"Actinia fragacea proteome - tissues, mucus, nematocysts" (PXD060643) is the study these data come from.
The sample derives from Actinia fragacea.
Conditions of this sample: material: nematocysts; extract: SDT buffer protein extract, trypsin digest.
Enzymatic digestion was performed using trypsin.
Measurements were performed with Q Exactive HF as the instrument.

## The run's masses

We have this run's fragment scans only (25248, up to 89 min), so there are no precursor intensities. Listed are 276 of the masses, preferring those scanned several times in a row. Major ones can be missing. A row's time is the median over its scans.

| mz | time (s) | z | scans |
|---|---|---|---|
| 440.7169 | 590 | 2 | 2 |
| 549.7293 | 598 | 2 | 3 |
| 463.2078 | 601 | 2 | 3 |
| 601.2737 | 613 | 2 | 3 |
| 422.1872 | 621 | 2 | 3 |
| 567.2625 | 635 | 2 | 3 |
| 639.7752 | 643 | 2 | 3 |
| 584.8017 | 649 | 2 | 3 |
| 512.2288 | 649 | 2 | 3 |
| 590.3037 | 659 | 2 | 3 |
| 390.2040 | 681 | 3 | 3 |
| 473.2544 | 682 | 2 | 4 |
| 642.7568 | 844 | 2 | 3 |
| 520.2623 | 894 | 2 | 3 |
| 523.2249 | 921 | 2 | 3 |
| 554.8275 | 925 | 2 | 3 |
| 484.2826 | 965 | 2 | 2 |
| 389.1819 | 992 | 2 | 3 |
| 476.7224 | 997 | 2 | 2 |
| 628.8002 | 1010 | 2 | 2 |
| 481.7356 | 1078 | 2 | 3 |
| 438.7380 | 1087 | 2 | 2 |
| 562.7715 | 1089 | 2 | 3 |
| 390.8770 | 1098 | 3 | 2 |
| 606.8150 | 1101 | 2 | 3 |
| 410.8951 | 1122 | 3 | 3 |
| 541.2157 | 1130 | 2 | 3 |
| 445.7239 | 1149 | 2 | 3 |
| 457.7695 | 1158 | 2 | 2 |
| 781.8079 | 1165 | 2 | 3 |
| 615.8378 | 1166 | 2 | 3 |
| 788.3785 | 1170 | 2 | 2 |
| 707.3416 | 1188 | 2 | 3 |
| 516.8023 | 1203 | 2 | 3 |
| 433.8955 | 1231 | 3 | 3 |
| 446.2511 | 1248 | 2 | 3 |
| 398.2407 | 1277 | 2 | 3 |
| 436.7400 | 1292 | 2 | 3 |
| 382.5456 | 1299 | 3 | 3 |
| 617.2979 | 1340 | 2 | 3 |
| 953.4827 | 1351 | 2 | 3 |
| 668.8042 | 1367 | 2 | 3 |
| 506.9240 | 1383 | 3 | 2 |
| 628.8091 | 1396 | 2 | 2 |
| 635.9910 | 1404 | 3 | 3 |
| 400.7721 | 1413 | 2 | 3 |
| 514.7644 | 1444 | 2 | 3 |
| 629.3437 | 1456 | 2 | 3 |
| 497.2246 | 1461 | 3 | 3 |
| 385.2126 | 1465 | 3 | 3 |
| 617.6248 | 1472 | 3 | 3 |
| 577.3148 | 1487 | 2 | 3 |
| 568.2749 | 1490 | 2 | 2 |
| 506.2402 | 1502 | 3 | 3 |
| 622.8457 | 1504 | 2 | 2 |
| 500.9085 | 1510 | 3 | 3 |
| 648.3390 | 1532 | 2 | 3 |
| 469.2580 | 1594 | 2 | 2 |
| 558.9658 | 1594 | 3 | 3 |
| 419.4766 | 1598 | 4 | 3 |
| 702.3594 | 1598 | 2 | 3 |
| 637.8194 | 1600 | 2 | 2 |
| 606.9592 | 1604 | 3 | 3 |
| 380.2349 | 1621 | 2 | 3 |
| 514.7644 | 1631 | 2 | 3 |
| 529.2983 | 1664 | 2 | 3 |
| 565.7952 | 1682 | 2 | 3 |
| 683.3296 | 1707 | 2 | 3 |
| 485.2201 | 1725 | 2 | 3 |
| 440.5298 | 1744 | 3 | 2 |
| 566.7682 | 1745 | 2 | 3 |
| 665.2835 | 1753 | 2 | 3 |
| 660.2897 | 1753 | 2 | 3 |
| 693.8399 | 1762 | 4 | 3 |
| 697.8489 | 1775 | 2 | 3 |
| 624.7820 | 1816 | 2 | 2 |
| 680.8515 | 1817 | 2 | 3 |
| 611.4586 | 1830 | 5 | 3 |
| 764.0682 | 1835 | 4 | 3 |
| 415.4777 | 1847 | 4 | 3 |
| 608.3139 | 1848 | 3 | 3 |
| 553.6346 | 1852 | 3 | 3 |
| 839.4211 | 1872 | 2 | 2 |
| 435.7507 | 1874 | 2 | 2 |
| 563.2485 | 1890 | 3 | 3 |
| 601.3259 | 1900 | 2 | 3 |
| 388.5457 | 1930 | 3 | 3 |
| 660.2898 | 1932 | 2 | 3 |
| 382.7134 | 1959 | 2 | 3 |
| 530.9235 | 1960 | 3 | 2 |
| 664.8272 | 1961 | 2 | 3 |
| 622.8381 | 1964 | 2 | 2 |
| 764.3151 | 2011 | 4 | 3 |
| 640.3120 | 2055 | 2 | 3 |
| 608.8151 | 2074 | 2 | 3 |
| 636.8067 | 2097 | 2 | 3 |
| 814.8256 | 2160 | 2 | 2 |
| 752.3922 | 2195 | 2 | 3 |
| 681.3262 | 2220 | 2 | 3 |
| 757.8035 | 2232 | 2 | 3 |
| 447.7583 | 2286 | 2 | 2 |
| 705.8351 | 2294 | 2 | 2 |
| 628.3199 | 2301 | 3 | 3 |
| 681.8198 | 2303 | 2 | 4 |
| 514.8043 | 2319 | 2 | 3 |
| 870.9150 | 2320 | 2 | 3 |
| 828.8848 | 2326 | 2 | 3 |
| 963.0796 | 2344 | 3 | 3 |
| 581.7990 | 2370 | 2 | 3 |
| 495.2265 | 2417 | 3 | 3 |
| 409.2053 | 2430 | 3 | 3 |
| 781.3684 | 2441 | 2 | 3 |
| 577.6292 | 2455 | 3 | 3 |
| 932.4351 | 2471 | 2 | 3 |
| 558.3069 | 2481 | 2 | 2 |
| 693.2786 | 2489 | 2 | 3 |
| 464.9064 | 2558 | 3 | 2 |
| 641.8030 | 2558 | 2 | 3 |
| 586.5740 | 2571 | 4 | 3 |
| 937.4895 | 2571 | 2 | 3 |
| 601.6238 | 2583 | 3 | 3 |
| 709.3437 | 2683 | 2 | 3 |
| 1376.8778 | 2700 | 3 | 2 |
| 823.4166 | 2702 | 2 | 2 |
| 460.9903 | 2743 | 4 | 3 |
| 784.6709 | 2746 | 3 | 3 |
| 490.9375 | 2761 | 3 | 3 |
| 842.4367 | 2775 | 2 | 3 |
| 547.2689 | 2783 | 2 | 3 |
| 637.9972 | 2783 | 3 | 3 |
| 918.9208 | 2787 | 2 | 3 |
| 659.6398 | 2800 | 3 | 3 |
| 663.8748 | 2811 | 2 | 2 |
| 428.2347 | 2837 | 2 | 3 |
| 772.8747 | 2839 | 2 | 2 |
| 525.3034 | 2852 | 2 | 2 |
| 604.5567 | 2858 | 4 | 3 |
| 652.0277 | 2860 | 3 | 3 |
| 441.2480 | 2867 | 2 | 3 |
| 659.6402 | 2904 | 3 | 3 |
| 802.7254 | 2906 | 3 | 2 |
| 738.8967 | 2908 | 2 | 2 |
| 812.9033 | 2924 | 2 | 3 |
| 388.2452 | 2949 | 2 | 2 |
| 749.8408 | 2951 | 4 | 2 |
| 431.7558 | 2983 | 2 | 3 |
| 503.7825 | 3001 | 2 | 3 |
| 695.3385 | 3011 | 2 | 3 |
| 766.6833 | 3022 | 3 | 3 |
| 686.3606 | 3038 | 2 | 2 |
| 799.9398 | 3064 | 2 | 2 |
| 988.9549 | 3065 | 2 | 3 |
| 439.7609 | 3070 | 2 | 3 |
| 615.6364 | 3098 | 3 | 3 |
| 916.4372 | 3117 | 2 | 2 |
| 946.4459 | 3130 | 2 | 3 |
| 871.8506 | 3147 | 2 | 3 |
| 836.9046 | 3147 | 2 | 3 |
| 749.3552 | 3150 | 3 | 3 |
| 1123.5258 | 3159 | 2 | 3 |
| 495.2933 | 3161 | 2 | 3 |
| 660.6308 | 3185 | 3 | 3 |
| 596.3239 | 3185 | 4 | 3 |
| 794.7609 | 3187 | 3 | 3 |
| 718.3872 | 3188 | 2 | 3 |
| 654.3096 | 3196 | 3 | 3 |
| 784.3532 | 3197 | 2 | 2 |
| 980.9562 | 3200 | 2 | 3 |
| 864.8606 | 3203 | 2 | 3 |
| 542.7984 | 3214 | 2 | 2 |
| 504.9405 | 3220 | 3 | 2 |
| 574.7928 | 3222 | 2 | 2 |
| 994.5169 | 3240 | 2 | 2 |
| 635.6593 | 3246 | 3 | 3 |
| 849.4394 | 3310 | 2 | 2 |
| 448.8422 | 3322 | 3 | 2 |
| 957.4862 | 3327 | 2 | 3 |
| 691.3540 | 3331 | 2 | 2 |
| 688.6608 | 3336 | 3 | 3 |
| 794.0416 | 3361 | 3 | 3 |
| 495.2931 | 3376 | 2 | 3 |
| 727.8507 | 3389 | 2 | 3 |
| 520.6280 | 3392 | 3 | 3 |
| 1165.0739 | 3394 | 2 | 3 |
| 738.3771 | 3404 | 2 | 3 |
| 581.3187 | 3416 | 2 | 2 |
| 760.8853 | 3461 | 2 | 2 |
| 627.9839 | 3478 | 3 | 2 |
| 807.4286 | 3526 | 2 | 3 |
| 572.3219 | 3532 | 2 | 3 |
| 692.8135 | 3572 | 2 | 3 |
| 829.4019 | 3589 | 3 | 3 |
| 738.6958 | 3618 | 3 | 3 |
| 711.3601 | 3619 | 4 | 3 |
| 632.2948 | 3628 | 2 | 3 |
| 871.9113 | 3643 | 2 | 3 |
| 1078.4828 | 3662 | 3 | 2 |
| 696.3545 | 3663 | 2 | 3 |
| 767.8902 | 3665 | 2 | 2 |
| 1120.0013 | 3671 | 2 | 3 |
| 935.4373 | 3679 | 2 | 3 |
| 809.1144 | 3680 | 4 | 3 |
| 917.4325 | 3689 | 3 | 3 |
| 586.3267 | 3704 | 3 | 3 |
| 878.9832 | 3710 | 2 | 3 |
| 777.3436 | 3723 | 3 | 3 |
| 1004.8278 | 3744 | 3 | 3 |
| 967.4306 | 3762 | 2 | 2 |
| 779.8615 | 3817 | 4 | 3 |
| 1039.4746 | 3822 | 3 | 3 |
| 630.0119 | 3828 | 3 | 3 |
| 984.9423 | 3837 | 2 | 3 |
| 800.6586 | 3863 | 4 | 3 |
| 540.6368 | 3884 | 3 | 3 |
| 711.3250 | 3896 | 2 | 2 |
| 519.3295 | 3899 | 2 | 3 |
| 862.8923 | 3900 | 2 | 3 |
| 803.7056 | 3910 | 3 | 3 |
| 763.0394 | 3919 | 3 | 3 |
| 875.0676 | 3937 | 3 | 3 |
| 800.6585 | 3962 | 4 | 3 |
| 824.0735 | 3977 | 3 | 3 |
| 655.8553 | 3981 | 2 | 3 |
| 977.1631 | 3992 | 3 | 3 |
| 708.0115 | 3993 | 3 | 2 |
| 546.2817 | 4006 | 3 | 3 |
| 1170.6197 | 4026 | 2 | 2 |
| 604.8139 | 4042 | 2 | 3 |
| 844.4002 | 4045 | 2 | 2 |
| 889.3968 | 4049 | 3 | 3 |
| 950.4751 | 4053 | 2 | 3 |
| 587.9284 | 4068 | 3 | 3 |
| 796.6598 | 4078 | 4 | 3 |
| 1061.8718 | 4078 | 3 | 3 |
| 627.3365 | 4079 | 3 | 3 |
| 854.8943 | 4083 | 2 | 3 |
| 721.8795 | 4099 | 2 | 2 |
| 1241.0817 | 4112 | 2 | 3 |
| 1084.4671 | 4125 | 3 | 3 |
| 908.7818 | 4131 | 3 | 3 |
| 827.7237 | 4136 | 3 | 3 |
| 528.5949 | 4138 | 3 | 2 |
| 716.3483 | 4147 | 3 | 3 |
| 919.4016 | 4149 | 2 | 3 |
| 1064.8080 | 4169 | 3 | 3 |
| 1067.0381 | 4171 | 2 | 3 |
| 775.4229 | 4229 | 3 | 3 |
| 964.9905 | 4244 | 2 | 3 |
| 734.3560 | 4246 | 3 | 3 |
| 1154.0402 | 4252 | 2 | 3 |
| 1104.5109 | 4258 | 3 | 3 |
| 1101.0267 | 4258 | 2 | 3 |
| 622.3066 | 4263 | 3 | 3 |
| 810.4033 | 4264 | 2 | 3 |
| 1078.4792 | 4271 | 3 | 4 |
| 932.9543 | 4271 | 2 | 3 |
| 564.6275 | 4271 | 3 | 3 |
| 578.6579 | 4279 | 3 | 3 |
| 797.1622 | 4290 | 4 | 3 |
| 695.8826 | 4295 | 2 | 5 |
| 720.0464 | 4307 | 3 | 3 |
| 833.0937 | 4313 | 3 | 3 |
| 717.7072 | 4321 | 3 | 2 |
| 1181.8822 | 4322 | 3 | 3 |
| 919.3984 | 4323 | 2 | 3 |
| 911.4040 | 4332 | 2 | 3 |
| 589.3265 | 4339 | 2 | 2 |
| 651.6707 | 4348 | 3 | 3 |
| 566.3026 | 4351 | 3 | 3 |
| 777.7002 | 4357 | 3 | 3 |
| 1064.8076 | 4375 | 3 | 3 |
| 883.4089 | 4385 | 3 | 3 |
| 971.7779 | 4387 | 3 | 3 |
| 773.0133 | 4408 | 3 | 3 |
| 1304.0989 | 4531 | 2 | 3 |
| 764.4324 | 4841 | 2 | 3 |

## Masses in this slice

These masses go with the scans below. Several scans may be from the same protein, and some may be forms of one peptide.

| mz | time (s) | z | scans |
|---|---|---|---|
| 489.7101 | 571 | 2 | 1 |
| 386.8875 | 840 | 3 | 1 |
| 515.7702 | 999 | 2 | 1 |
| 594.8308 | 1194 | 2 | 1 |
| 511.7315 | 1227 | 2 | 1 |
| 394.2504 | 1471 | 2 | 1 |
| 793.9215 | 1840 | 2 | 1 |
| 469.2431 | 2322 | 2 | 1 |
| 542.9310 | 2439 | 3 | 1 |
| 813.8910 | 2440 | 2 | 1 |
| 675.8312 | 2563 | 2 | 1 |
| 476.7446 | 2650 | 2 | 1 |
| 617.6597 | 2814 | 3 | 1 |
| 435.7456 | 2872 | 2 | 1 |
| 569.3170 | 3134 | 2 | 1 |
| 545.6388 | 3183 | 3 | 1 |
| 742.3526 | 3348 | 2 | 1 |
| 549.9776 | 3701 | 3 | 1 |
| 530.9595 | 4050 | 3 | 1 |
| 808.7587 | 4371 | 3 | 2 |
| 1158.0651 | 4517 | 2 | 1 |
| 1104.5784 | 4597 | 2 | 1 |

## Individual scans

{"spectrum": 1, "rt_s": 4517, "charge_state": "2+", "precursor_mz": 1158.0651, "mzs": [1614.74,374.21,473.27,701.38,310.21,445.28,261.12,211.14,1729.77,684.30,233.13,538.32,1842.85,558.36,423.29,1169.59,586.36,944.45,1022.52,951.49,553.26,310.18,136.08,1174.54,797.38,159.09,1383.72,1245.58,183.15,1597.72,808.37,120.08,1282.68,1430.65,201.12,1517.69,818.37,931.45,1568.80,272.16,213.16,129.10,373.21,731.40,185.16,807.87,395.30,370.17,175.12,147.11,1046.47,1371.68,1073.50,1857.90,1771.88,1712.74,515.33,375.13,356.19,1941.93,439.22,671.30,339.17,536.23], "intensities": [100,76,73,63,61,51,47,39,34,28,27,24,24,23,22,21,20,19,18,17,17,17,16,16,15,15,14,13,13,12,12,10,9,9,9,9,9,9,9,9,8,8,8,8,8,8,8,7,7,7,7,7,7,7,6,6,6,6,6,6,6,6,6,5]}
Ion assignments: 147.11 (y1 +K), 310.18 (y2 +Y), 439.22 (y3 +E), 553.26 (y4 +N), 684.30 (y5 +M), 797.38 (y6 +I), 944.45 (y7 +F), 1073.50 (y8 +E), 1174.54 (y9 +T), 1245.58 (y10 +A), 1430.65 (y12 +GQ), 1517.69 (y13 +S), 1614.74 (y14 +P), 807.87 (y14 2+), 1729.77 (y15 +D), 1842.85 (y16 +I), 1941.93 (y17 +V), 261.12 (b2 +YP), 374.21 (b3 +L), 473.27 (b4 +V), 586.36 (b5 +I), 701.38 (b6 +D), 1371.68 (b13), 129.10 (y1-H2O), 536.23 (y4-NH3), 1597.72 (y14-NH3), 1712.74 (y15-NH3), 356.19 (b3-H2O), 233.13 (a2), 445.28 (a4), 558.36 (a5), 183.15 (int PL-CO), 185.16 (int LV-CO), 211.14 (int PL), 213.16 (int LV), 310.21 (int PLV), 370.17 (int PSGQ), 375.13 (int MNE), 423.29 (int PLVI), 538.32 (int PLVID), 120.08 (imm. F), 136.08 (imm. Y), 808.37 (y14 2+ iso1)
Assignment: YPLVIDPSGQATEFIMNEYK
Probability: 99%

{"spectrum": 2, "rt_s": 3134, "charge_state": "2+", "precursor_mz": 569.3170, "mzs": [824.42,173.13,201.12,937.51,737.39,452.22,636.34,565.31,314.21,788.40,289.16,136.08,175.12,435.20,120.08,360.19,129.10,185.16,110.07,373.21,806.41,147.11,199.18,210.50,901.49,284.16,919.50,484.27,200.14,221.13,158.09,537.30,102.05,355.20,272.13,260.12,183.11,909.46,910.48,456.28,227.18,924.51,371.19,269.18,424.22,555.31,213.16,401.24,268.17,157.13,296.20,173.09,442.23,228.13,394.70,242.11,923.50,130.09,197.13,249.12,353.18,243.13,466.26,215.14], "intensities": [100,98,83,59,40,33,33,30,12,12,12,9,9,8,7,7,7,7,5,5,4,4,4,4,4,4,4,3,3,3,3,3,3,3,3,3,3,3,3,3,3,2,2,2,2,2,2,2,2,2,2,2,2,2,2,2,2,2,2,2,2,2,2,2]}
Ion assignments: 175.12 (y1 +R), 289.16 (y3 +GG), 452.22 (y4 +Y), 565.31 (y5 +I), 636.34 (y6 +A), 737.39 (y7 +T), 824.42 (y8 +S), 937.51 (y9 +L), 201.12 (b2 +SL), 314.21 (b3 +L), 401.24 (b4 +S), 158.09 (y1-NH3), 272.13 (y3-NH3), 435.20 (y4-NH3), 360.19 (y7-H2O 2+), 806.41 (y8-H2O), 919.50 (y9-H2O), 183.11 (b2-H2O), 296.20 (b3-H2O), 484.27 (b5-H2O), 555.31 (b6-H2O), 173.13 (a2), 173.09 (int TA), 199.18 (int LL-CO), 227.18 (int LL), 242.11 (int STA-H2O), 260.12 (int STA), 373.21 (int LSTA), 136.08 (imm. Y)
Assignment: SLLSTAIYGGR
Probability: 99%

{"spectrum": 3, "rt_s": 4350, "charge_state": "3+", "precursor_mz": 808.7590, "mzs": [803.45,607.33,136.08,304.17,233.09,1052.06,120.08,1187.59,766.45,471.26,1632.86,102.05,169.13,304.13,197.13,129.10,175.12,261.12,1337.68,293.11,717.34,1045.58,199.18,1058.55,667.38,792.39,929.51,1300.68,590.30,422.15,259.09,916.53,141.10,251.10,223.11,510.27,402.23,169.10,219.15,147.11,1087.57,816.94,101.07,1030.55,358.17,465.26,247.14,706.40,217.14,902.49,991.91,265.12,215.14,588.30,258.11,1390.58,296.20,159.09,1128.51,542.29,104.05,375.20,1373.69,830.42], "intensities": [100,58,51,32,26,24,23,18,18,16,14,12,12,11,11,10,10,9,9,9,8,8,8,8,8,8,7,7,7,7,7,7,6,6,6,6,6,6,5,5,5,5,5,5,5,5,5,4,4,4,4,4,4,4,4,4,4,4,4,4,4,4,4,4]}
Ion assignments: 175.12 (y1 +R), 510.27 (y4 +PTH), 607.33 (y5 +P), 304.17 (y5 2+), 706.40 (y6 +V), 803.45 (y7 +P), 402.23 (y7 2+), 916.53 (y8 +L), 1045.58 (y9 +E), 1337.68 (y11 +YE), 1632.86 (y14 +PVV), 816.94 (y14 2+), 1052.06 (y18 2+), 251.10 (b2 +YS), 792.39 (b7), 1087.57 (b10 +PVV), 590.30 (y5-NH3), 233.09 (b2-H2O), 304.13 (b3-H2O), 223.11 (a2), 141.10 (int AP-CO), 169.10 (int AP), 169.13 (int PV-CO), 197.13 (int PV), 259.09 (int EE), 261.12 (int PY), 265.12 (int YE-CO), 293.11 (int YE), 296.20 (int PVV), 358.17 (int PPY), 422.15 (int YEE), 471.26 (int PPYL), 588.30 (int PVVYE), 667.38 (int PPYLPV), 717.34 (int PVVYEE), 102.05 (imm. E), 136.08 (imm. Y)
Assignment: YSAPPYLPVVYEELPVPPTHR
Probability: 99%

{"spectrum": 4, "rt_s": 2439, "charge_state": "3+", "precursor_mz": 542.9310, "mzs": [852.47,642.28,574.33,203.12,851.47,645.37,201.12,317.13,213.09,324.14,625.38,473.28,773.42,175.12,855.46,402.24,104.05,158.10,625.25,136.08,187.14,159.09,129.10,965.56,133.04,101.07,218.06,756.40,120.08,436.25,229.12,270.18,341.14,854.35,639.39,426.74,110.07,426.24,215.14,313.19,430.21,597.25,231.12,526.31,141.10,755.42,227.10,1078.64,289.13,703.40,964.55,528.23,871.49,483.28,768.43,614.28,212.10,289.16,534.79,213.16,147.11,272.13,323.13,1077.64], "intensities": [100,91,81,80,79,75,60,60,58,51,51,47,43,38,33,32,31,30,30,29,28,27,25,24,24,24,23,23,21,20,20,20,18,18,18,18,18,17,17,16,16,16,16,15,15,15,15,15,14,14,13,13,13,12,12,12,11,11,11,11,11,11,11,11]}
Ion assignments: 175.12 (y1 +R), 289.16 (y2 +N), 402.24 (y3 +L), 473.28 (y4 +A), 574.33 (y5 +T), 645.37 (y6 +A), 773.42 (y7 +Q), 324.14 (b2 +WH), 528.23 (b4 +GF), 642.28 (b5 +N), 854.35 (b7 +PD), 272.13 (y2-NH3), 755.42 (y7-H2O), 756.40 (y7-NH3), 625.25 (b5-NH3), 614.28 (a5), 341.14 (int PDQ), 101.07 (imm. Q), 110.07 (imm. H), 120.08 (imm. F), 159.09 (imm. W)
Assignment: WHGFNPDQATALNR
Probability: 99%

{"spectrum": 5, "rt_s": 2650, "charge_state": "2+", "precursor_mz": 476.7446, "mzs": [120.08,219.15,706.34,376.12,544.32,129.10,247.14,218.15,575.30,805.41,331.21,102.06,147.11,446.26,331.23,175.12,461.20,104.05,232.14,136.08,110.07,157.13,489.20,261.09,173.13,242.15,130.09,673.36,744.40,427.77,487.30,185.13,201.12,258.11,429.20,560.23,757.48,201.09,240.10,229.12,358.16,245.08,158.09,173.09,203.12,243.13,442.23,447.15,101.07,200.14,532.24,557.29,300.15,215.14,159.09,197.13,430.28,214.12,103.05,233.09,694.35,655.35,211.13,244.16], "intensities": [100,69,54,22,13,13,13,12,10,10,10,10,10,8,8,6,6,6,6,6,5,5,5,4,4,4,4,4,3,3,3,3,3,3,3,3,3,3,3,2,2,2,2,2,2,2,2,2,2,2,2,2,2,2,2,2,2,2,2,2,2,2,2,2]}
Ion assignments: 147.11 (y1 +K), 218.15 (y2 +A), 331.23 (y3 +L), 446.26 (y4 +D), 575.30 (y5 +E), 706.34 (y6 +M), 805.41 (y7 +V), 247.14 (b2 +FV), 129.10 (y1-H2O), 130.09 (y1-NH3), 200.14 (y2-H2O), 201.12 (y2-NH3), 557.29 (y5-H2O), 219.15 (a2), 157.13 (int LA-CO), 185.13 (int LA), 229.12 (int DL), 233.09 (int ME-CO), 245.08 (int ED), 261.09 (int ME), 300.15 (int DLA), 358.16 (int EDL), 376.12 (int MED), 429.20 (int EDLA), 489.20 (int MEDL), 102.06 (imm. E), 104.05 (imm. M), 120.08 (imm. F)
Assignment: FVMEDLAK
Probability: 99%

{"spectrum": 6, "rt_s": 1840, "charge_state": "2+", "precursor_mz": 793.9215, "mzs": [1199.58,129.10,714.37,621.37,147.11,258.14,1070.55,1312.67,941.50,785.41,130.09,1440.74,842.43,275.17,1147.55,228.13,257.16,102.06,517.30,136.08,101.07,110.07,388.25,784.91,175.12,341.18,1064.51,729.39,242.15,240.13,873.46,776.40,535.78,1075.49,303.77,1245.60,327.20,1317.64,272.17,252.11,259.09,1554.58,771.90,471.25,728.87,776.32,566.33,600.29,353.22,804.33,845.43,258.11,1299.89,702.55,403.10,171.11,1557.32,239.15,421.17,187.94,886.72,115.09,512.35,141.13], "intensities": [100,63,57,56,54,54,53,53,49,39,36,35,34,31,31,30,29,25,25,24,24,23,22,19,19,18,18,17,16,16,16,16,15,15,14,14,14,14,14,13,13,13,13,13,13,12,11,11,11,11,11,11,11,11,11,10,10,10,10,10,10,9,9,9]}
Ion assignments: 147.11 (y1 +K), 275.17 (y2 +Q), 388.25 (y3 +L), 517.30 (y4 +E), 873.46 (y7 +QVE), 1317.64 (y11), 714.37 (b6), 842.43 (b7 +Q), 941.50 (b8 +V), 471.25 (b8 2+), 1070.55 (b9 +E), 535.78 (b9 2+), 1199.58 (b10 +E), 600.29 (b10 2+), 1312.67 (b11 +L), 1440.74 (b12 +Q), 129.10 (y1-H2O), 130.09 (y1-NH3), 257.16 (y2-H2O), 258.14 (y2-NH3), 728.87 (y12-NH3 2+), 784.91 (precursor-H2O 2+), 785.41 (precursor-NH3 2+), 228.13 (int QV), 242.15 (int LQ), 259.09 (int EE), 101.07 (imm. Q), 102.06 (imm. E)
Assignment: IRETVDQVEELQK
Probability: 99%

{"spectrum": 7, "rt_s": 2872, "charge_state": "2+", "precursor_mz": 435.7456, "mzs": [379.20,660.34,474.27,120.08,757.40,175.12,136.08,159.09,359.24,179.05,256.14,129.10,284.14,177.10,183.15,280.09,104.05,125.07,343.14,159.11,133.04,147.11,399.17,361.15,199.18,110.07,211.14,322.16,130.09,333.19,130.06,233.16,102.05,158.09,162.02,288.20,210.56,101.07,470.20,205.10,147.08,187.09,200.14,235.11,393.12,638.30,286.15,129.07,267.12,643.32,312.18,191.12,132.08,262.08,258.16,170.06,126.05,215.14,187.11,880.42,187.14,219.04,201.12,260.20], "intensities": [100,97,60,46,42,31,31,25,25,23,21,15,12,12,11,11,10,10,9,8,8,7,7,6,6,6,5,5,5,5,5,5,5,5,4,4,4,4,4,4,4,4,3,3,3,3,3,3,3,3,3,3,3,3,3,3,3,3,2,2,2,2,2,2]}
Ion assignments: 175.12 (y1 +R), 288.20 (y2 +L), 359.24 (y3 +A), 474.27 (y4 +D), 660.34 (y5 +W), 757.40 (y6 +P), 379.20 (y6 2+), 211.14 (b2 +IP), 158.09 (y1-NH3), 643.32 (y5-NH3), 322.16 (y5-NH3 2+), 183.15 (a2), 256.14 (int PW-CO), 284.14 (int PW), 399.17 (int PWD), 470.20 (int PWDA), 159.09 (imm. W)
Assignment: IPWDALR
Probability: 99%

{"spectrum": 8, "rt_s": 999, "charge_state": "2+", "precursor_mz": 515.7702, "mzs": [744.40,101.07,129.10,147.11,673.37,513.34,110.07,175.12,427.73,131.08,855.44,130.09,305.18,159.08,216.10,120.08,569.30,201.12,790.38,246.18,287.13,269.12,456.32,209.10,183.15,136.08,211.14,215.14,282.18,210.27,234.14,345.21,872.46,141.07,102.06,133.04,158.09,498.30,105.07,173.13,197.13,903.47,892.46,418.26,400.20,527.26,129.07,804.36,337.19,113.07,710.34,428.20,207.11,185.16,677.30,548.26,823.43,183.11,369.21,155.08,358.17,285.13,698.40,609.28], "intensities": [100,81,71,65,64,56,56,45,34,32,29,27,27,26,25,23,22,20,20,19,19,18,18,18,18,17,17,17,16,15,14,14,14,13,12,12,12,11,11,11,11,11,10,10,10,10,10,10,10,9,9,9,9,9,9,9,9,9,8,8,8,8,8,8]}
Ion assignments: 147.11 (y1 +K), 246.18 (y2 +V), 456.32 (y4 +PL), 513.34 (y5 +G), 673.37 (y6 +C[Carbamidomethyl]), 337.19 (y6 2+), 744.40 (y7 +A), 872.46 (y8 +Q), 159.08 (b2 +AS), 287.13 (b3 +Q), 358.17 (b4 +A), 129.10 (y1-H2O), 130.09 (y1-NH3), 855.44 (y8-NH3), 141.07 (b2-H2O), 269.12 (b3-H2O), 131.08 (a2), 428.20 (int C[Carbamidomethyl]GPL), 101.07 (imm. Q), 133.04 (imm. C(cam))
Assignment: ASQAC[Carbamidomethyl]GPLVK
Probability: 99%

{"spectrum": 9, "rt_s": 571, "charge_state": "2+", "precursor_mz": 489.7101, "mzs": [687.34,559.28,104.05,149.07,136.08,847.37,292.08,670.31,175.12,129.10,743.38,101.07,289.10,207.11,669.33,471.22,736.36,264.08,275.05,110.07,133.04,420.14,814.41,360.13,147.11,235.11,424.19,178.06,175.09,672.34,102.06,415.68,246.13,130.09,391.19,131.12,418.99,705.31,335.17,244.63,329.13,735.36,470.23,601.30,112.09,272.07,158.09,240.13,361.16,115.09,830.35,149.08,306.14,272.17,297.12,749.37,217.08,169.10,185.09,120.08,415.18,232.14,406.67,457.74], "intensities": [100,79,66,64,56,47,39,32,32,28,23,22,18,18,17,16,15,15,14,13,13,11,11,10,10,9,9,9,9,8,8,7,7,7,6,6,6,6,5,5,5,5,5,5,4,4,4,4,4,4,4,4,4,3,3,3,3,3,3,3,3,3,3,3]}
Ion assignments: 175.12 (y1 +R), 391.19 (y3 +SE), 244.63 (y4 2+ +P), 559.28 (y5 +A), 687.34 (y6 +Q), 847.37 (y7 +C[Carbamidomethyl]), 424.19 (y7 2+), 292.08 (b2 +MC[Carbamidomethyl]), 420.14 (b3 +Q), 158.09 (y1-NH3), 470.23 (y4-H2O), 471.22 (y4-NH3), 669.33 (y6-H2O), 670.31 (y6-NH3), 335.17 (y6-H2O 2+), 830.35 (y7-NH3), 415.18 (y7-H2O 2+), 415.68 (y7-NH3 2+), 264.08 (a2), 169.10 (int AP), 185.09 (int PS), 217.08 (int SE), 289.10 (int C[Carbamidomethyl]Q), 360.13 (int C[Carbamidomethyl]QA), 101.07 (imm. Q), 102.06 (imm. E), 104.05 (imm. M), 112.09 (imm. R-NH3), 133.04 (imm. C(cam))
Assignment: MC[Carbamidomethyl]QAPSER
Probability: 99%

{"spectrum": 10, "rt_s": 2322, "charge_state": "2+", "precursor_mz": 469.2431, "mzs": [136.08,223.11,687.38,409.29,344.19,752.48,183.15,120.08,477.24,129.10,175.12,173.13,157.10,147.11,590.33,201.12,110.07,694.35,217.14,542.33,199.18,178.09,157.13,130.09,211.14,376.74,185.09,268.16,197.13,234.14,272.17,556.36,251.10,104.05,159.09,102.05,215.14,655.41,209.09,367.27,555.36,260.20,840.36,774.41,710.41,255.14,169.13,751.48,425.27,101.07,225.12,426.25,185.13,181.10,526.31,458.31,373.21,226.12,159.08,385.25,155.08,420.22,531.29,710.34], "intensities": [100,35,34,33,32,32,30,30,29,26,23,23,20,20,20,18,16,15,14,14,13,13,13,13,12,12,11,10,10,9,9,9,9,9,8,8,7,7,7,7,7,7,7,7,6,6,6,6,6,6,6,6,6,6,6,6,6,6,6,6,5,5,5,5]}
Ion assignments: 147.11 (y1 +K), 234.14 (y2 +S), 420.22 (y3 +W), 477.24 (y4 +G), 590.33 (y5 +L), 687.38 (y6 +P), 344.19 (y6 2+), 774.41 (y7 +S), 251.10 (b2 +YS), 129.10 (y1-H2O), 130.09 (y1-NH3), 223.11 (a2), 268.16 (int PLG), 136.08 (imm. Y), 159.09 (imm. W)
Assignment: YSPLGWSK
Probability: 99%

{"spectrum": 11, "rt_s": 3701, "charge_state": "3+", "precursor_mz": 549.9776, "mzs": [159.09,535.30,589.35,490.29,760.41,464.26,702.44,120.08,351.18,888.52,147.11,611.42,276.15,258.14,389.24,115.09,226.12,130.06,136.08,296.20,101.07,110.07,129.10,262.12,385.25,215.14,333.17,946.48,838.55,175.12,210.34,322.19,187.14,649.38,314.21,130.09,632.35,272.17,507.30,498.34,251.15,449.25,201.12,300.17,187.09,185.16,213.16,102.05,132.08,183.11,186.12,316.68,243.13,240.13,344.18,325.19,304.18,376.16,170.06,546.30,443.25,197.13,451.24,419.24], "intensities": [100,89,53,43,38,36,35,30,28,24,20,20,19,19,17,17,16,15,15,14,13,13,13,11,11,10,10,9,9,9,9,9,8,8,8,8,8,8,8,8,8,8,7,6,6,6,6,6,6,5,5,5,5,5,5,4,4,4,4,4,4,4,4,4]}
Ion assignments: 147.11 (y1 +K), 276.15 (y2 +E), 389.24 (y3 +L), 490.29 (y4 +T), 589.35 (y5 +V), 702.44 (y6 +L), 888.52 (y7 +W), 649.38 (y11 2+), 351.18 (b3 +NVH), 464.26 (b4 +L), 535.30 (b5 +A), 632.35 (b6 +P), 316.68 (b6 2+), 760.41 (b7 +Q), 946.48 (b8 +W), 129.10 (y1-H2O), 130.09 (y1-NH3), 258.14 (y2-H2O), 333.17 (b3-H2O), 186.12 (a2), 507.30 (a5), 183.11 (int VT-H2O), 185.16 (int LV-CO), 187.14 (int TL-CO), 197.13 (int TL-H2O), 201.12 (int VT), 213.16 (int LV), 215.14 (int TL), 226.12 (int PQ), 243.13 (int LE), 251.15 (int HL), 272.17 (int WL-CO), 296.20 (int LVT-H2O), 300.17 (int WL), 314.21 (int LVT), 322.19 (int HLA), 344.18 (int TLE), 419.24 (int HLAP), 443.25 (int VTLE), 101.07 (imm. Q), 102.05 (imm. E), 110.07 (imm. H), 159.09 (imm. W)
Assignment: NVHLAPQWLVTLEK
Probability: 99%
Likely interfering peptide: FNNILIPLR/2 at m/z 550.33, with 175.12 (y1), 262.12 (b2), 376.16 (b3), 385.25 (y3), 498.34 (y4), 611.42 (y5), 838.55 (y7)

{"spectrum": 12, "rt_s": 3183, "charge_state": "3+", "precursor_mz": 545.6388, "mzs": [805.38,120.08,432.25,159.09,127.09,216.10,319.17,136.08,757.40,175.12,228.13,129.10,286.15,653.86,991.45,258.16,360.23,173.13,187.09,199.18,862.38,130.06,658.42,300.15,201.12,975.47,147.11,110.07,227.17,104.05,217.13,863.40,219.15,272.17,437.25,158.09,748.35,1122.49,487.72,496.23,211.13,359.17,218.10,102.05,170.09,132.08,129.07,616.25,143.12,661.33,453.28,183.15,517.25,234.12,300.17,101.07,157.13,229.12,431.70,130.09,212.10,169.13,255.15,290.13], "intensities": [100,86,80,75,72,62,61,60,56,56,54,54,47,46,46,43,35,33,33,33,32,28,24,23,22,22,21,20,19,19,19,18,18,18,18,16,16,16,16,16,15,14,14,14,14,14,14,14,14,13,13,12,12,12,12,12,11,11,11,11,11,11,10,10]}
Ion assignments: 175.12 (y1 +R), 757.40 (y6), 653.86 (y11 2+), 216.10 (b2 +TN), 158.09 (y1-NH3), 159.09 (imm. W)
Assignment: TNLPPNKIPWDALR
Probability: 90%

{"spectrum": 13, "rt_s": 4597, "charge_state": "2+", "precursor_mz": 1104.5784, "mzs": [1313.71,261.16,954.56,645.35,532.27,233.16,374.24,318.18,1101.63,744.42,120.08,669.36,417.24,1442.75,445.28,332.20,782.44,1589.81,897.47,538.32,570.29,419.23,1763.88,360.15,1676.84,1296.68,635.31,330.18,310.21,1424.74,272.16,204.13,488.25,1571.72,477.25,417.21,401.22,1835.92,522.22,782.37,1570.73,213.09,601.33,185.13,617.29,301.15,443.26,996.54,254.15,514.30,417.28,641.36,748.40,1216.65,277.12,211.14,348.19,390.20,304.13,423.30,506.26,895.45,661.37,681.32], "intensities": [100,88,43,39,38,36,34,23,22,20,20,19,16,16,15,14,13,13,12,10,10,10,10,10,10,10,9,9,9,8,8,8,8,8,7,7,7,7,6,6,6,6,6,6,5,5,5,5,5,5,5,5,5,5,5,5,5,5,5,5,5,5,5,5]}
Ion assignments: 204.13 (y2 +GK), 318.18 (y3 +N), 417.24 (y4 +V), 532.27 (y5 +D), 645.35 (y6 +I), 744.42 (y7 +V), 954.56 (y9 +PL), 1101.63 (y10 +F), 1216.65 (y11 +D), 1313.71 (y12 +P), 1442.75 (y13 +E), 1589.81 (y14 +F), 1676.84 (y15 +S), 1763.88 (y16 +S), 261.16 (b2 +LF), 374.24 (b3 +I), 445.28 (b4 +A), 895.45 (b8), 301.15 (y3-NH3), 1296.68 (y12-NH3), 1424.74 (y13-H2O), 514.30 (b5-H2O), 601.33 (b6-H2O), 748.40 (b7-H2O), 233.16 (a2), 417.28 (a4), 185.13 (int IA), 211.14 (int PL), 213.09 (int PD), 254.15 (int IAS-H2O), 272.16 (int IAS), 277.12 (int FE), 310.21 (int PLV), 332.20 (int FIA), 360.15 (int PDF), 419.23 (int FIAS), 423.30 (int PLVI), 538.32 (int PLVID), 570.29 (int PDFPL), 669.36 (int PDFPLV), 120.08 (imm. F)
Assignment: LFIASSFEPDFPLVIDVNGK
Probability: 99%

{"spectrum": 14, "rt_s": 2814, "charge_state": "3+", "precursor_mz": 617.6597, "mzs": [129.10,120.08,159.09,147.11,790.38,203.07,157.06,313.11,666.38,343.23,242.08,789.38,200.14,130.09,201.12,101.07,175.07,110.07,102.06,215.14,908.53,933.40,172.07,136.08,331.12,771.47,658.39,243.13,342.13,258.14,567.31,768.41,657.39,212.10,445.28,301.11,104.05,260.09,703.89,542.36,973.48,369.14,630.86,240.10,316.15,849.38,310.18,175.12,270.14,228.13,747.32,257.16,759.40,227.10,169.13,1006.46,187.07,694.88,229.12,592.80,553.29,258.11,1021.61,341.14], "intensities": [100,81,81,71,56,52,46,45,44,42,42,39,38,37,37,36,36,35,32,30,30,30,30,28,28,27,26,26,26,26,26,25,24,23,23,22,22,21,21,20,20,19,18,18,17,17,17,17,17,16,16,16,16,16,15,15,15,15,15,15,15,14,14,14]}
Ion assignments: 147.11 (y1 +K), 445.28 (y4 +GLQ), 658.39 (y6 +NV), 771.47 (y7 +L), 908.53 (y8 +H), 1021.61 (y9 +L), 703.89 (y12 2+ +EQQ), 768.41 (y13 2+ +E), 203.07 (b2 +SD), 316.15 (b3 +L), 129.10 (y1-H2O), 130.09 (y1-NH3), 257.16 (y2-H2O), 258.14 (y2-NH3), 630.86 (y11-NH3 2+), 694.88 (y12-H2O 2+), 759.40 (y13-H2O 2+), 175.07 (a2), 101.07 (imm. Q), 102.06 (imm. E), 110.07 (imm. H)
Assignment: SDLEEQQLHLNVGLQK
Probability: 99%

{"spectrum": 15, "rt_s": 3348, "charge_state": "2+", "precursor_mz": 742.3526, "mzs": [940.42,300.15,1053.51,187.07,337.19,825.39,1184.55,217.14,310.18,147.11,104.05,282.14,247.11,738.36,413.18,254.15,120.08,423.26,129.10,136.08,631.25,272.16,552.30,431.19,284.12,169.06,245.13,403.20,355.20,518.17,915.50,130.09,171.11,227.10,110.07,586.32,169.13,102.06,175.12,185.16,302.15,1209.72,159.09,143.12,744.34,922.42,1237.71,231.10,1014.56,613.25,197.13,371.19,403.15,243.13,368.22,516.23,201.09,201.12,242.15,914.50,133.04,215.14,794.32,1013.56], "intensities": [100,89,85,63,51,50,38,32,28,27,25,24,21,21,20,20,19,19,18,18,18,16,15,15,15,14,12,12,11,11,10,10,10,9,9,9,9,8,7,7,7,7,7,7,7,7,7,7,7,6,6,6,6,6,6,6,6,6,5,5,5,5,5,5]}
Ion assignments: 147.11 (y1 +K), 310.18 (y2 +Y), 423.26 (y3 +L), 552.30 (y4 +E), 738.36 (y6 +GE), 825.39 (y7 +S), 940.42 (y8 +D), 1053.51 (y9 +L), 1184.55 (y10 +M), 187.07 (b2 +EG), 300.15 (b3 +L), 431.19 (b4 +M), 129.10 (y1-H2O), 130.09 (y1-NH3), 922.42 (y8-H2O), 169.06 (b2-H2O), 282.14 (b3-H2O), 413.18 (b4-H2O), 102.06 (a1), 272.16 (a3), 403.20 (a4), 143.12 (int GL-CO), 171.11 (int GL), 215.14 (int EL-CO), 217.14 (int LM-CO), 243.13 (int EL), 245.13 (int LM), 302.15 (int GLM), 403.15 (int SGEE), 104.05 (imm. M), 136.08 (imm. Y)
Assignment: EGLMLDSGEELYK
Probability: 99%

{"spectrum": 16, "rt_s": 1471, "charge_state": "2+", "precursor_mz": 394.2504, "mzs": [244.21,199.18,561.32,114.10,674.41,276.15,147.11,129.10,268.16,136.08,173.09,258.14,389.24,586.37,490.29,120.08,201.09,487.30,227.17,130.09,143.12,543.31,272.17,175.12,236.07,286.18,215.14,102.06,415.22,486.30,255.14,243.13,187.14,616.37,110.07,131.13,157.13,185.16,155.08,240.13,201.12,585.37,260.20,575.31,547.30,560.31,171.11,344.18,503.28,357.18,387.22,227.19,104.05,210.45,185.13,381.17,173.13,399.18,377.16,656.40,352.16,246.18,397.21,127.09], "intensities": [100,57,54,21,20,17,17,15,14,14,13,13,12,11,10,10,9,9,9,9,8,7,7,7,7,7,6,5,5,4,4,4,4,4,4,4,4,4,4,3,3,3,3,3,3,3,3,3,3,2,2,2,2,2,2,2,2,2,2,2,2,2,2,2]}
Ion assignments: 147.11 (y1 +K), 276.15 (y2 +E), 389.24 (y3 +L), 490.29 (y4 +T), 561.32 (y5 +A), 674.41 (y6 +I), 227.17 (b2 +II), 129.10 (y1-H2O), 130.09 (y1-NH3), 258.14 (y2-H2O), 543.31 (y5-H2O), 656.40 (y6-H2O), 199.18 (a2), 268.16 (int IAT-H2O), 286.18 (int IAT), 344.18 (int TLE), 415.22 (int ATLE), 102.06 (imm. E)
Assignment: IIATLEK
Probability: 98%

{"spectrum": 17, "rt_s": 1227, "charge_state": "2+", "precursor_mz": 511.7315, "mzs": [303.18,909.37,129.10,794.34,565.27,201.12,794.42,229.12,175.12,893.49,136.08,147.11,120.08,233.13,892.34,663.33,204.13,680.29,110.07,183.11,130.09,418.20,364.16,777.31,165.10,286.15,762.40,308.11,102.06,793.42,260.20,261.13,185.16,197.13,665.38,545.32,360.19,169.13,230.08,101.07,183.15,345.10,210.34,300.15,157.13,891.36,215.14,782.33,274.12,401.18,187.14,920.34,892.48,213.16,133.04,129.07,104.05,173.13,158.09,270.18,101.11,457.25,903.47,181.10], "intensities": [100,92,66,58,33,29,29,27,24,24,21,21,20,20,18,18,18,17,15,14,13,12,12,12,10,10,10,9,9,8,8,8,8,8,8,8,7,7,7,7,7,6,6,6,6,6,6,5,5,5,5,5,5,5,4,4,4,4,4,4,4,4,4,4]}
Ion assignments: 175.12 (y1 +R), 303.18 (y2 +Q), 418.20 (y3 +D), 565.27 (y4 +F), 680.29 (y5 +D), 794.34 (y6 +N), 909.37 (y7 +D), 229.12 (b2 +ID), 158.09 (y1-NH3), 286.15 (y2-NH3), 401.18 (y3-NH3), 777.31 (y6-NH3), 891.36 (y7-H2O), 892.34 (y7-NH3), 201.12 (a2), 230.08 (int DN), 345.10 (int DND), 101.07 (imm. Q), 120.08 (imm. F)
Assignment: IDNDFDQR
Probability: 99%

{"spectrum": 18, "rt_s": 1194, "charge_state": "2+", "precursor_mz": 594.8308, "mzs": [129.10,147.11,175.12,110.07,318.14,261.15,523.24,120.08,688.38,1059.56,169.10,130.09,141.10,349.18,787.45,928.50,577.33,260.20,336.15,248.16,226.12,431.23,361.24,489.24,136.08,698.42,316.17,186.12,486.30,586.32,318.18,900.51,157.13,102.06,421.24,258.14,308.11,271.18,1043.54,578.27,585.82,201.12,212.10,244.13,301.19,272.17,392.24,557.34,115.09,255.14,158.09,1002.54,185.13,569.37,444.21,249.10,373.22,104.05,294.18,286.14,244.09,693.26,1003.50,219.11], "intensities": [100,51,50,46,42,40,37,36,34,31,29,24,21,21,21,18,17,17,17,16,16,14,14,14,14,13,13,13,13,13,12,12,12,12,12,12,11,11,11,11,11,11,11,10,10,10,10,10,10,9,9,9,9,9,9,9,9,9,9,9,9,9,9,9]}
Ion assignments: 175.12 (y1 +R), 272.17 (y2 +P), 373.22 (y3 +T), 486.30 (y4 +I), 557.34 (y5 +A), 688.38 (y6 +M), 787.45 (y7 +V), 1002.54 (y9 +SQ), 1059.56 (y10 +G), 186.12 (b2 +KG), 316.17 (b6 2+), 158.09 (y1-NH3), 169.10 (b2-NH3), 255.14 (b3-H2O), 585.82 (precursor-NH3 2+), 104.05 (imm. M), 586.32 (precursor-NH3 2+ iso1)
Assignment: KGSQVMAITPR isolated at M+1
Probability: 99%

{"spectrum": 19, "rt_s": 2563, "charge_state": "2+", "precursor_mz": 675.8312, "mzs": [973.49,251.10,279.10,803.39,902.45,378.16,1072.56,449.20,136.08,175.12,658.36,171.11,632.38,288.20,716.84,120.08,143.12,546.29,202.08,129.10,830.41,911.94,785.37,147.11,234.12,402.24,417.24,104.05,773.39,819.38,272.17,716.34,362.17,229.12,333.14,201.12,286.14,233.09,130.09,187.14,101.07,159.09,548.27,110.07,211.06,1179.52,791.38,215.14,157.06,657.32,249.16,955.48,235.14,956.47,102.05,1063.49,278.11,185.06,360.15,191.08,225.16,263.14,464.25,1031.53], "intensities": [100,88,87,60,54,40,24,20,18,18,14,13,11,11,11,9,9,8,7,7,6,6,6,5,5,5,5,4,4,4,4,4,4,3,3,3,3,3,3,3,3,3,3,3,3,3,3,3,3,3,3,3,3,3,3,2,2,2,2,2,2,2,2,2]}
Ion assignments: 175.12 (y1 +R), 288.20 (y2 +L), 417.24 (y3 +E), 546.29 (y4 +E), 803.39 (y6 +EQ), 902.45 (y7 +V), 973.49 (y8 +A), 1072.56 (y9 +V), 279.10 (b2 +DY), 378.16 (b3 +V), 449.20 (b4 +A), 548.27 (b5 +V), 657.32 (y5-NH3), 785.37 (y6-H2O), 955.48 (y8-H2O), 956.47 (y8-NH3), 360.15 (b3-H2O), 251.10 (a2), 143.12 (int VA-CO), 171.11 (int VA), 201.12 (int VE-CO), 229.12 (int VE), 235.14 (int YV-CO), 263.14 (int YV), 101.07 (imm. Q), 102.05 (imm. E), 136.08 (imm. Y)
Assignment: DYVAVEQEELR
Probability: 99%

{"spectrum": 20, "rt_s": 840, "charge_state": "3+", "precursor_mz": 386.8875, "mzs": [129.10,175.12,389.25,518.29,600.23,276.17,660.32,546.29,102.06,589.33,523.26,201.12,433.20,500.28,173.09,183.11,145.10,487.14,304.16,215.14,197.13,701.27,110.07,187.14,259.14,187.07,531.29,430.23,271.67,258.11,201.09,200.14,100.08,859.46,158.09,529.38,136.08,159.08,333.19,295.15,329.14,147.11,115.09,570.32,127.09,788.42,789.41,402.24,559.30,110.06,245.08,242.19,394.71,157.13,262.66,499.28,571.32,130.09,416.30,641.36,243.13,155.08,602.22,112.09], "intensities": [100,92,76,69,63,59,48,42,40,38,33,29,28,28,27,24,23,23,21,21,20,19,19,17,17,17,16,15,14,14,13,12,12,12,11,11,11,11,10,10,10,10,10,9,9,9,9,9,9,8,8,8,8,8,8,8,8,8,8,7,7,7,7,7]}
Ion assignments: 175.12 (y1 +R), 276.17 (y2 +T), 389.25 (y3 +I), 518.29 (y4 +E), 589.33 (y5 +A), 789.41 (y7 +EA), 242.19 (b2 +LK), 499.28 (b4 +QE), 570.32 (b5 +A), 641.36 (b6 +A), 158.09 (y1-NH3), 259.14 (y2-NH3), 500.28 (y4-H2O), 571.32 (y5-H2O), 329.14 (int QEA), 102.06 (imm. E), 112.09 (imm. R-NH3)
Assignment: LKQEAAEITR
Probability: 98%
Likely interfering peptide: IGEAKEELNR/3 at m/z 386.88, with 402.24 (y3), 531.29 (y4), 788.42 (y6), 859.46 (y7)

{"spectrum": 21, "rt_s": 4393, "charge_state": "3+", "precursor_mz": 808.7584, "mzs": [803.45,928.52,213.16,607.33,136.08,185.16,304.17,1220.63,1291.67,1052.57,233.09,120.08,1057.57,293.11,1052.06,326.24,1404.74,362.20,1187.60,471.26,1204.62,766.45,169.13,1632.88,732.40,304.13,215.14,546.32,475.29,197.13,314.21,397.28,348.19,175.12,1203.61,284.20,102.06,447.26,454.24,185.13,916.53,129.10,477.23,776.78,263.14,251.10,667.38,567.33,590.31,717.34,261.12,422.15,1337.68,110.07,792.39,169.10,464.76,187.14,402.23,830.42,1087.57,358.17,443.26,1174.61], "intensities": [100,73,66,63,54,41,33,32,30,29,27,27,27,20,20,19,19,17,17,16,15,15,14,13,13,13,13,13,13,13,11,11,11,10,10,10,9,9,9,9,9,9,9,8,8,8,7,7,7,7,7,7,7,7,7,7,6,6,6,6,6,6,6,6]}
Same precursor as scan 3. Recurring here: that scan's y5, y5 2+, y7, y7 2+, y8, y11, y14 and y18 2+.
Ion assignments: 175.12 (y1 +R), 607.33 (y5), 304.17 (y5 2+), 803.45 (y7 +PV), 402.23 (y7 2+), 916.53 (y8 +L), 1174.61 (y10 +EE), 1337.68 (y11 +Y), 1632.88 (y14 +PVV), 1052.06 (y18 2+), 251.10 (b2 +YS), 792.39 (b7), 1087.57 (b10 +PVV), 590.31 (y5-NH3), 233.09 (b2-H2O), 304.13 (b3-H2O), 358.17 (int PPY), 422.15 (int YEE), 471.26 (int PPYL), 667.38 (int PPYLPV), 717.34 (int PVVYEE), 102.06 (imm. E), 110.07 (imm. H), 136.08 (imm. Y), 1052.57 (y18 2+ iso1)
Assignment: YSAPPYLPVVYEELPVPPTHR
Probability: 90%

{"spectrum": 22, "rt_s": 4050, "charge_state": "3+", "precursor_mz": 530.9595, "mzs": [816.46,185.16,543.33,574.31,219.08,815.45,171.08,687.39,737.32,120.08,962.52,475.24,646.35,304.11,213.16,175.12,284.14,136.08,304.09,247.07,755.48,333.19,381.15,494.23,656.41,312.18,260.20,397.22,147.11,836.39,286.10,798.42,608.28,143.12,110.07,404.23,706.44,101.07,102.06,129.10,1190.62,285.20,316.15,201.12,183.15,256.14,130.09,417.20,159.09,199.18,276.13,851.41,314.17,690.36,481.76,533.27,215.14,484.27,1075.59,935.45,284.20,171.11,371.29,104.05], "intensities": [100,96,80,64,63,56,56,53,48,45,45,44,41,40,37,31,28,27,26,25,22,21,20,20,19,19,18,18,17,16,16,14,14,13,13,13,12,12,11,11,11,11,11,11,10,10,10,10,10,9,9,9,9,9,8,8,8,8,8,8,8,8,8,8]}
Ion assignments: 175.12 (y1 +R), 312.18 (y2 +H), 475.24 (y3 +Y), 574.31 (y4 +V), 687.39 (y5 +I), 815.45 (y6 +Q), 962.52 (y7 +F), 481.76 (y7 2+), 1075.59 (y8 +L), 1190.62 (y9 +D), 213.16 (b2 +VL), 798.42 (y6-NH3), 185.16 (a2), 286.10 (int TSD-H2O), 304.11 (int TSD), 316.15 (int SDL), 417.20 (int LTSD), 101.07 (imm. Q), 110.07 (imm. H), 120.08 (imm. F), 136.08 (imm. Y)
Assignment: VLTSDLFQIVYHR
Probability: 99%

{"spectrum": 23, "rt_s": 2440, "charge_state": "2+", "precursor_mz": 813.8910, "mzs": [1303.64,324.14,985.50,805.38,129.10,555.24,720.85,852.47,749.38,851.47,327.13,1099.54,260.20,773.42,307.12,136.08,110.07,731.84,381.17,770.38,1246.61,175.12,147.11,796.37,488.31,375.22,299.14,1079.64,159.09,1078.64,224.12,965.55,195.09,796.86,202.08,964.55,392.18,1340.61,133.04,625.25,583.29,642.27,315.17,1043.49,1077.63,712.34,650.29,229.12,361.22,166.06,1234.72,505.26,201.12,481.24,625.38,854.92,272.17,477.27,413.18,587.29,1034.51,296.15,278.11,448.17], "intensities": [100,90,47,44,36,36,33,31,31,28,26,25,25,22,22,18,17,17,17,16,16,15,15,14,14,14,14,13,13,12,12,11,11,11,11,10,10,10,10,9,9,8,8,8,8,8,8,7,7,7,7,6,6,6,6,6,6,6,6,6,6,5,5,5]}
Same neutral mass as scan 4, at another charge and at about the same time. Recurring here: that scan's b2, b5, y1 and y7.
Ion assignments: 175.12 (y1 +R), 773.42 (y7), 985.50 (y9 +PD), 1099.54 (y10 +N), 1246.61 (y11 +F), 1303.64 (y12 +G), 720.85 (y13 2+ +H), 324.14 (b2 +WH), 381.17 (b3 +G), 642.27 (b5 +FN), 712.34 (y13-NH3 2+), 625.25 (b5-NH3), 296.15 (a2), 805.38 (precursor-NH3 2+), 195.09 (int HG), 110.07 (imm. H), 159.09 (imm. W)
Assignment: WHGFNPDQATALNR
Probability: 99%
Likely interfering peptide: MVC[Carbamidomethyl]GVILPEPQKPR/2 at m/z 812.44, with 272.17 (y2), 448.17 (b4), 625.38 (y5), 851.47 (y7), 964.55 (y8), 1077.63 (y9)

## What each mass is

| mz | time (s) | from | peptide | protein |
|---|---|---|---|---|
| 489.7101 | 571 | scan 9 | MC[Carbamidomethyl]QAPSER | Dynein heavy chain, cytoplasmic (A0A6P8I8B9) |
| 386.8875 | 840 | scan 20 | LKQEAAEITR | Dynein heavy chain, cytoplasmic (A0A6P8I8B9) |
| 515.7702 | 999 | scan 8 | ASQAC[Carbamidomethyl]GPLVK | Dynein heavy chain, cytoplasmic (A0A6P8I8B9) |
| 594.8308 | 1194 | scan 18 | KGSQVMAITPR isolated at M+1 | Dynein heavy chain, cytoplasmic (A0A6P8I8B9) |
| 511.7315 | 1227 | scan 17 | IDNDFDQR | Dynein heavy chain, cytoplasmic (A0A6P8I8B9) |
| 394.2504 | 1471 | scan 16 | IIATLEK | Dynein heavy chain, cytoplasmic (A0A6P8I8B9) |
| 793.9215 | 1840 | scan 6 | IRETVDQVEELQK | Dynein heavy chain, cytoplasmic (A0A6P8I8B9) |
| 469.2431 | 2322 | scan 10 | YSPLGWSK | Dynein heavy chain, cytoplasmic (A0A6P8I8B9) |
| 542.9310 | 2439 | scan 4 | WHGFNPDQATALNR | Dynein heavy chain, cytoplasmic (A0A6P8I8B9) |
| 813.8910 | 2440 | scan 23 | WHGFNPDQATALNR | Dynein heavy chain, cytoplasmic (A0A6P8I8B9) |
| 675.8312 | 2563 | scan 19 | DYVAVEQEELR | Dynein heavy chain, cytoplasmic (A0A6P8I8B9) |
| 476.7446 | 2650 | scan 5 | FVMEDLAK | Dynein heavy chain, cytoplasmic (A0A6P8I8B9) |
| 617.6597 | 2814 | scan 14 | SDLEEQQLHLNVGLQK | Dynein heavy chain, cytoplasmic (A0A6P8I8B9) |
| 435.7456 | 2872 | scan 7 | IPWDALR | Dynein heavy chain, cytoplasmic (A0A6P8I8B9) |
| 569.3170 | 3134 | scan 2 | SLLSTAIYGGR | Dynein heavy chain, cytoplasmic (A0A6P8I8B9) |
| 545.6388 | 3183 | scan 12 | TNLPPNKIPWDALR | Dynein heavy chain, cytoplasmic (A0A6P8I8B9) |
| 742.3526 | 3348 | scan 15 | EGLMLDSGEELYK | Dynein heavy chain, cytoplasmic (A0A6P8I8B9) |
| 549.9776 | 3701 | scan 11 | NVHLAPQWLVTLEK | Dynein heavy chain, cytoplasmic (A0A6P8I8B9) |
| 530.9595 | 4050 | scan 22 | VLTSDLFQIVYHR | Dynein heavy chain, cytoplasmic (A0A6P8I8B9) |
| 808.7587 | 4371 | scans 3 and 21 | YSAPPYLPVVYEELPVPPTHR | Dynein heavy chain, cytoplasmic (A0A6P8I8B9) |
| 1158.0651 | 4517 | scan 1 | YPLVIDPSGQATEFIMNEYK | Dynein heavy chain, cytoplasmic (A0A6P8I8B9) |
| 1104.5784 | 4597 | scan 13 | LFIASSFEPDFPLVIDVNGK | Dynein heavy chain, cytoplasmic (A0A6P8I8B9) |

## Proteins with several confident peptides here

- Scans 1, 2, 3, 4, 5, 6, 7, 8, 9, 10, 11, 12, 13, 14, 15, 16, 17, 18, 19, 20, 21, 22 and 23: 21 peptides of Dynein heavy chain, cytoplasmic (LOC116299720, A0A6P8I8B9, Actinia tenebrosa). These scans cover residues 2874-2884, 3034-3046, 3114-3134, 3158-3168, 3186-3214, 3271-3278, 3379-3388, 3580-3599, 3760-3776, 3852-3864, 3917-3930, 4092-4105, 4163-4170, 4190-4197, 4225-4257 and 4266-4285 of its 4667 residues.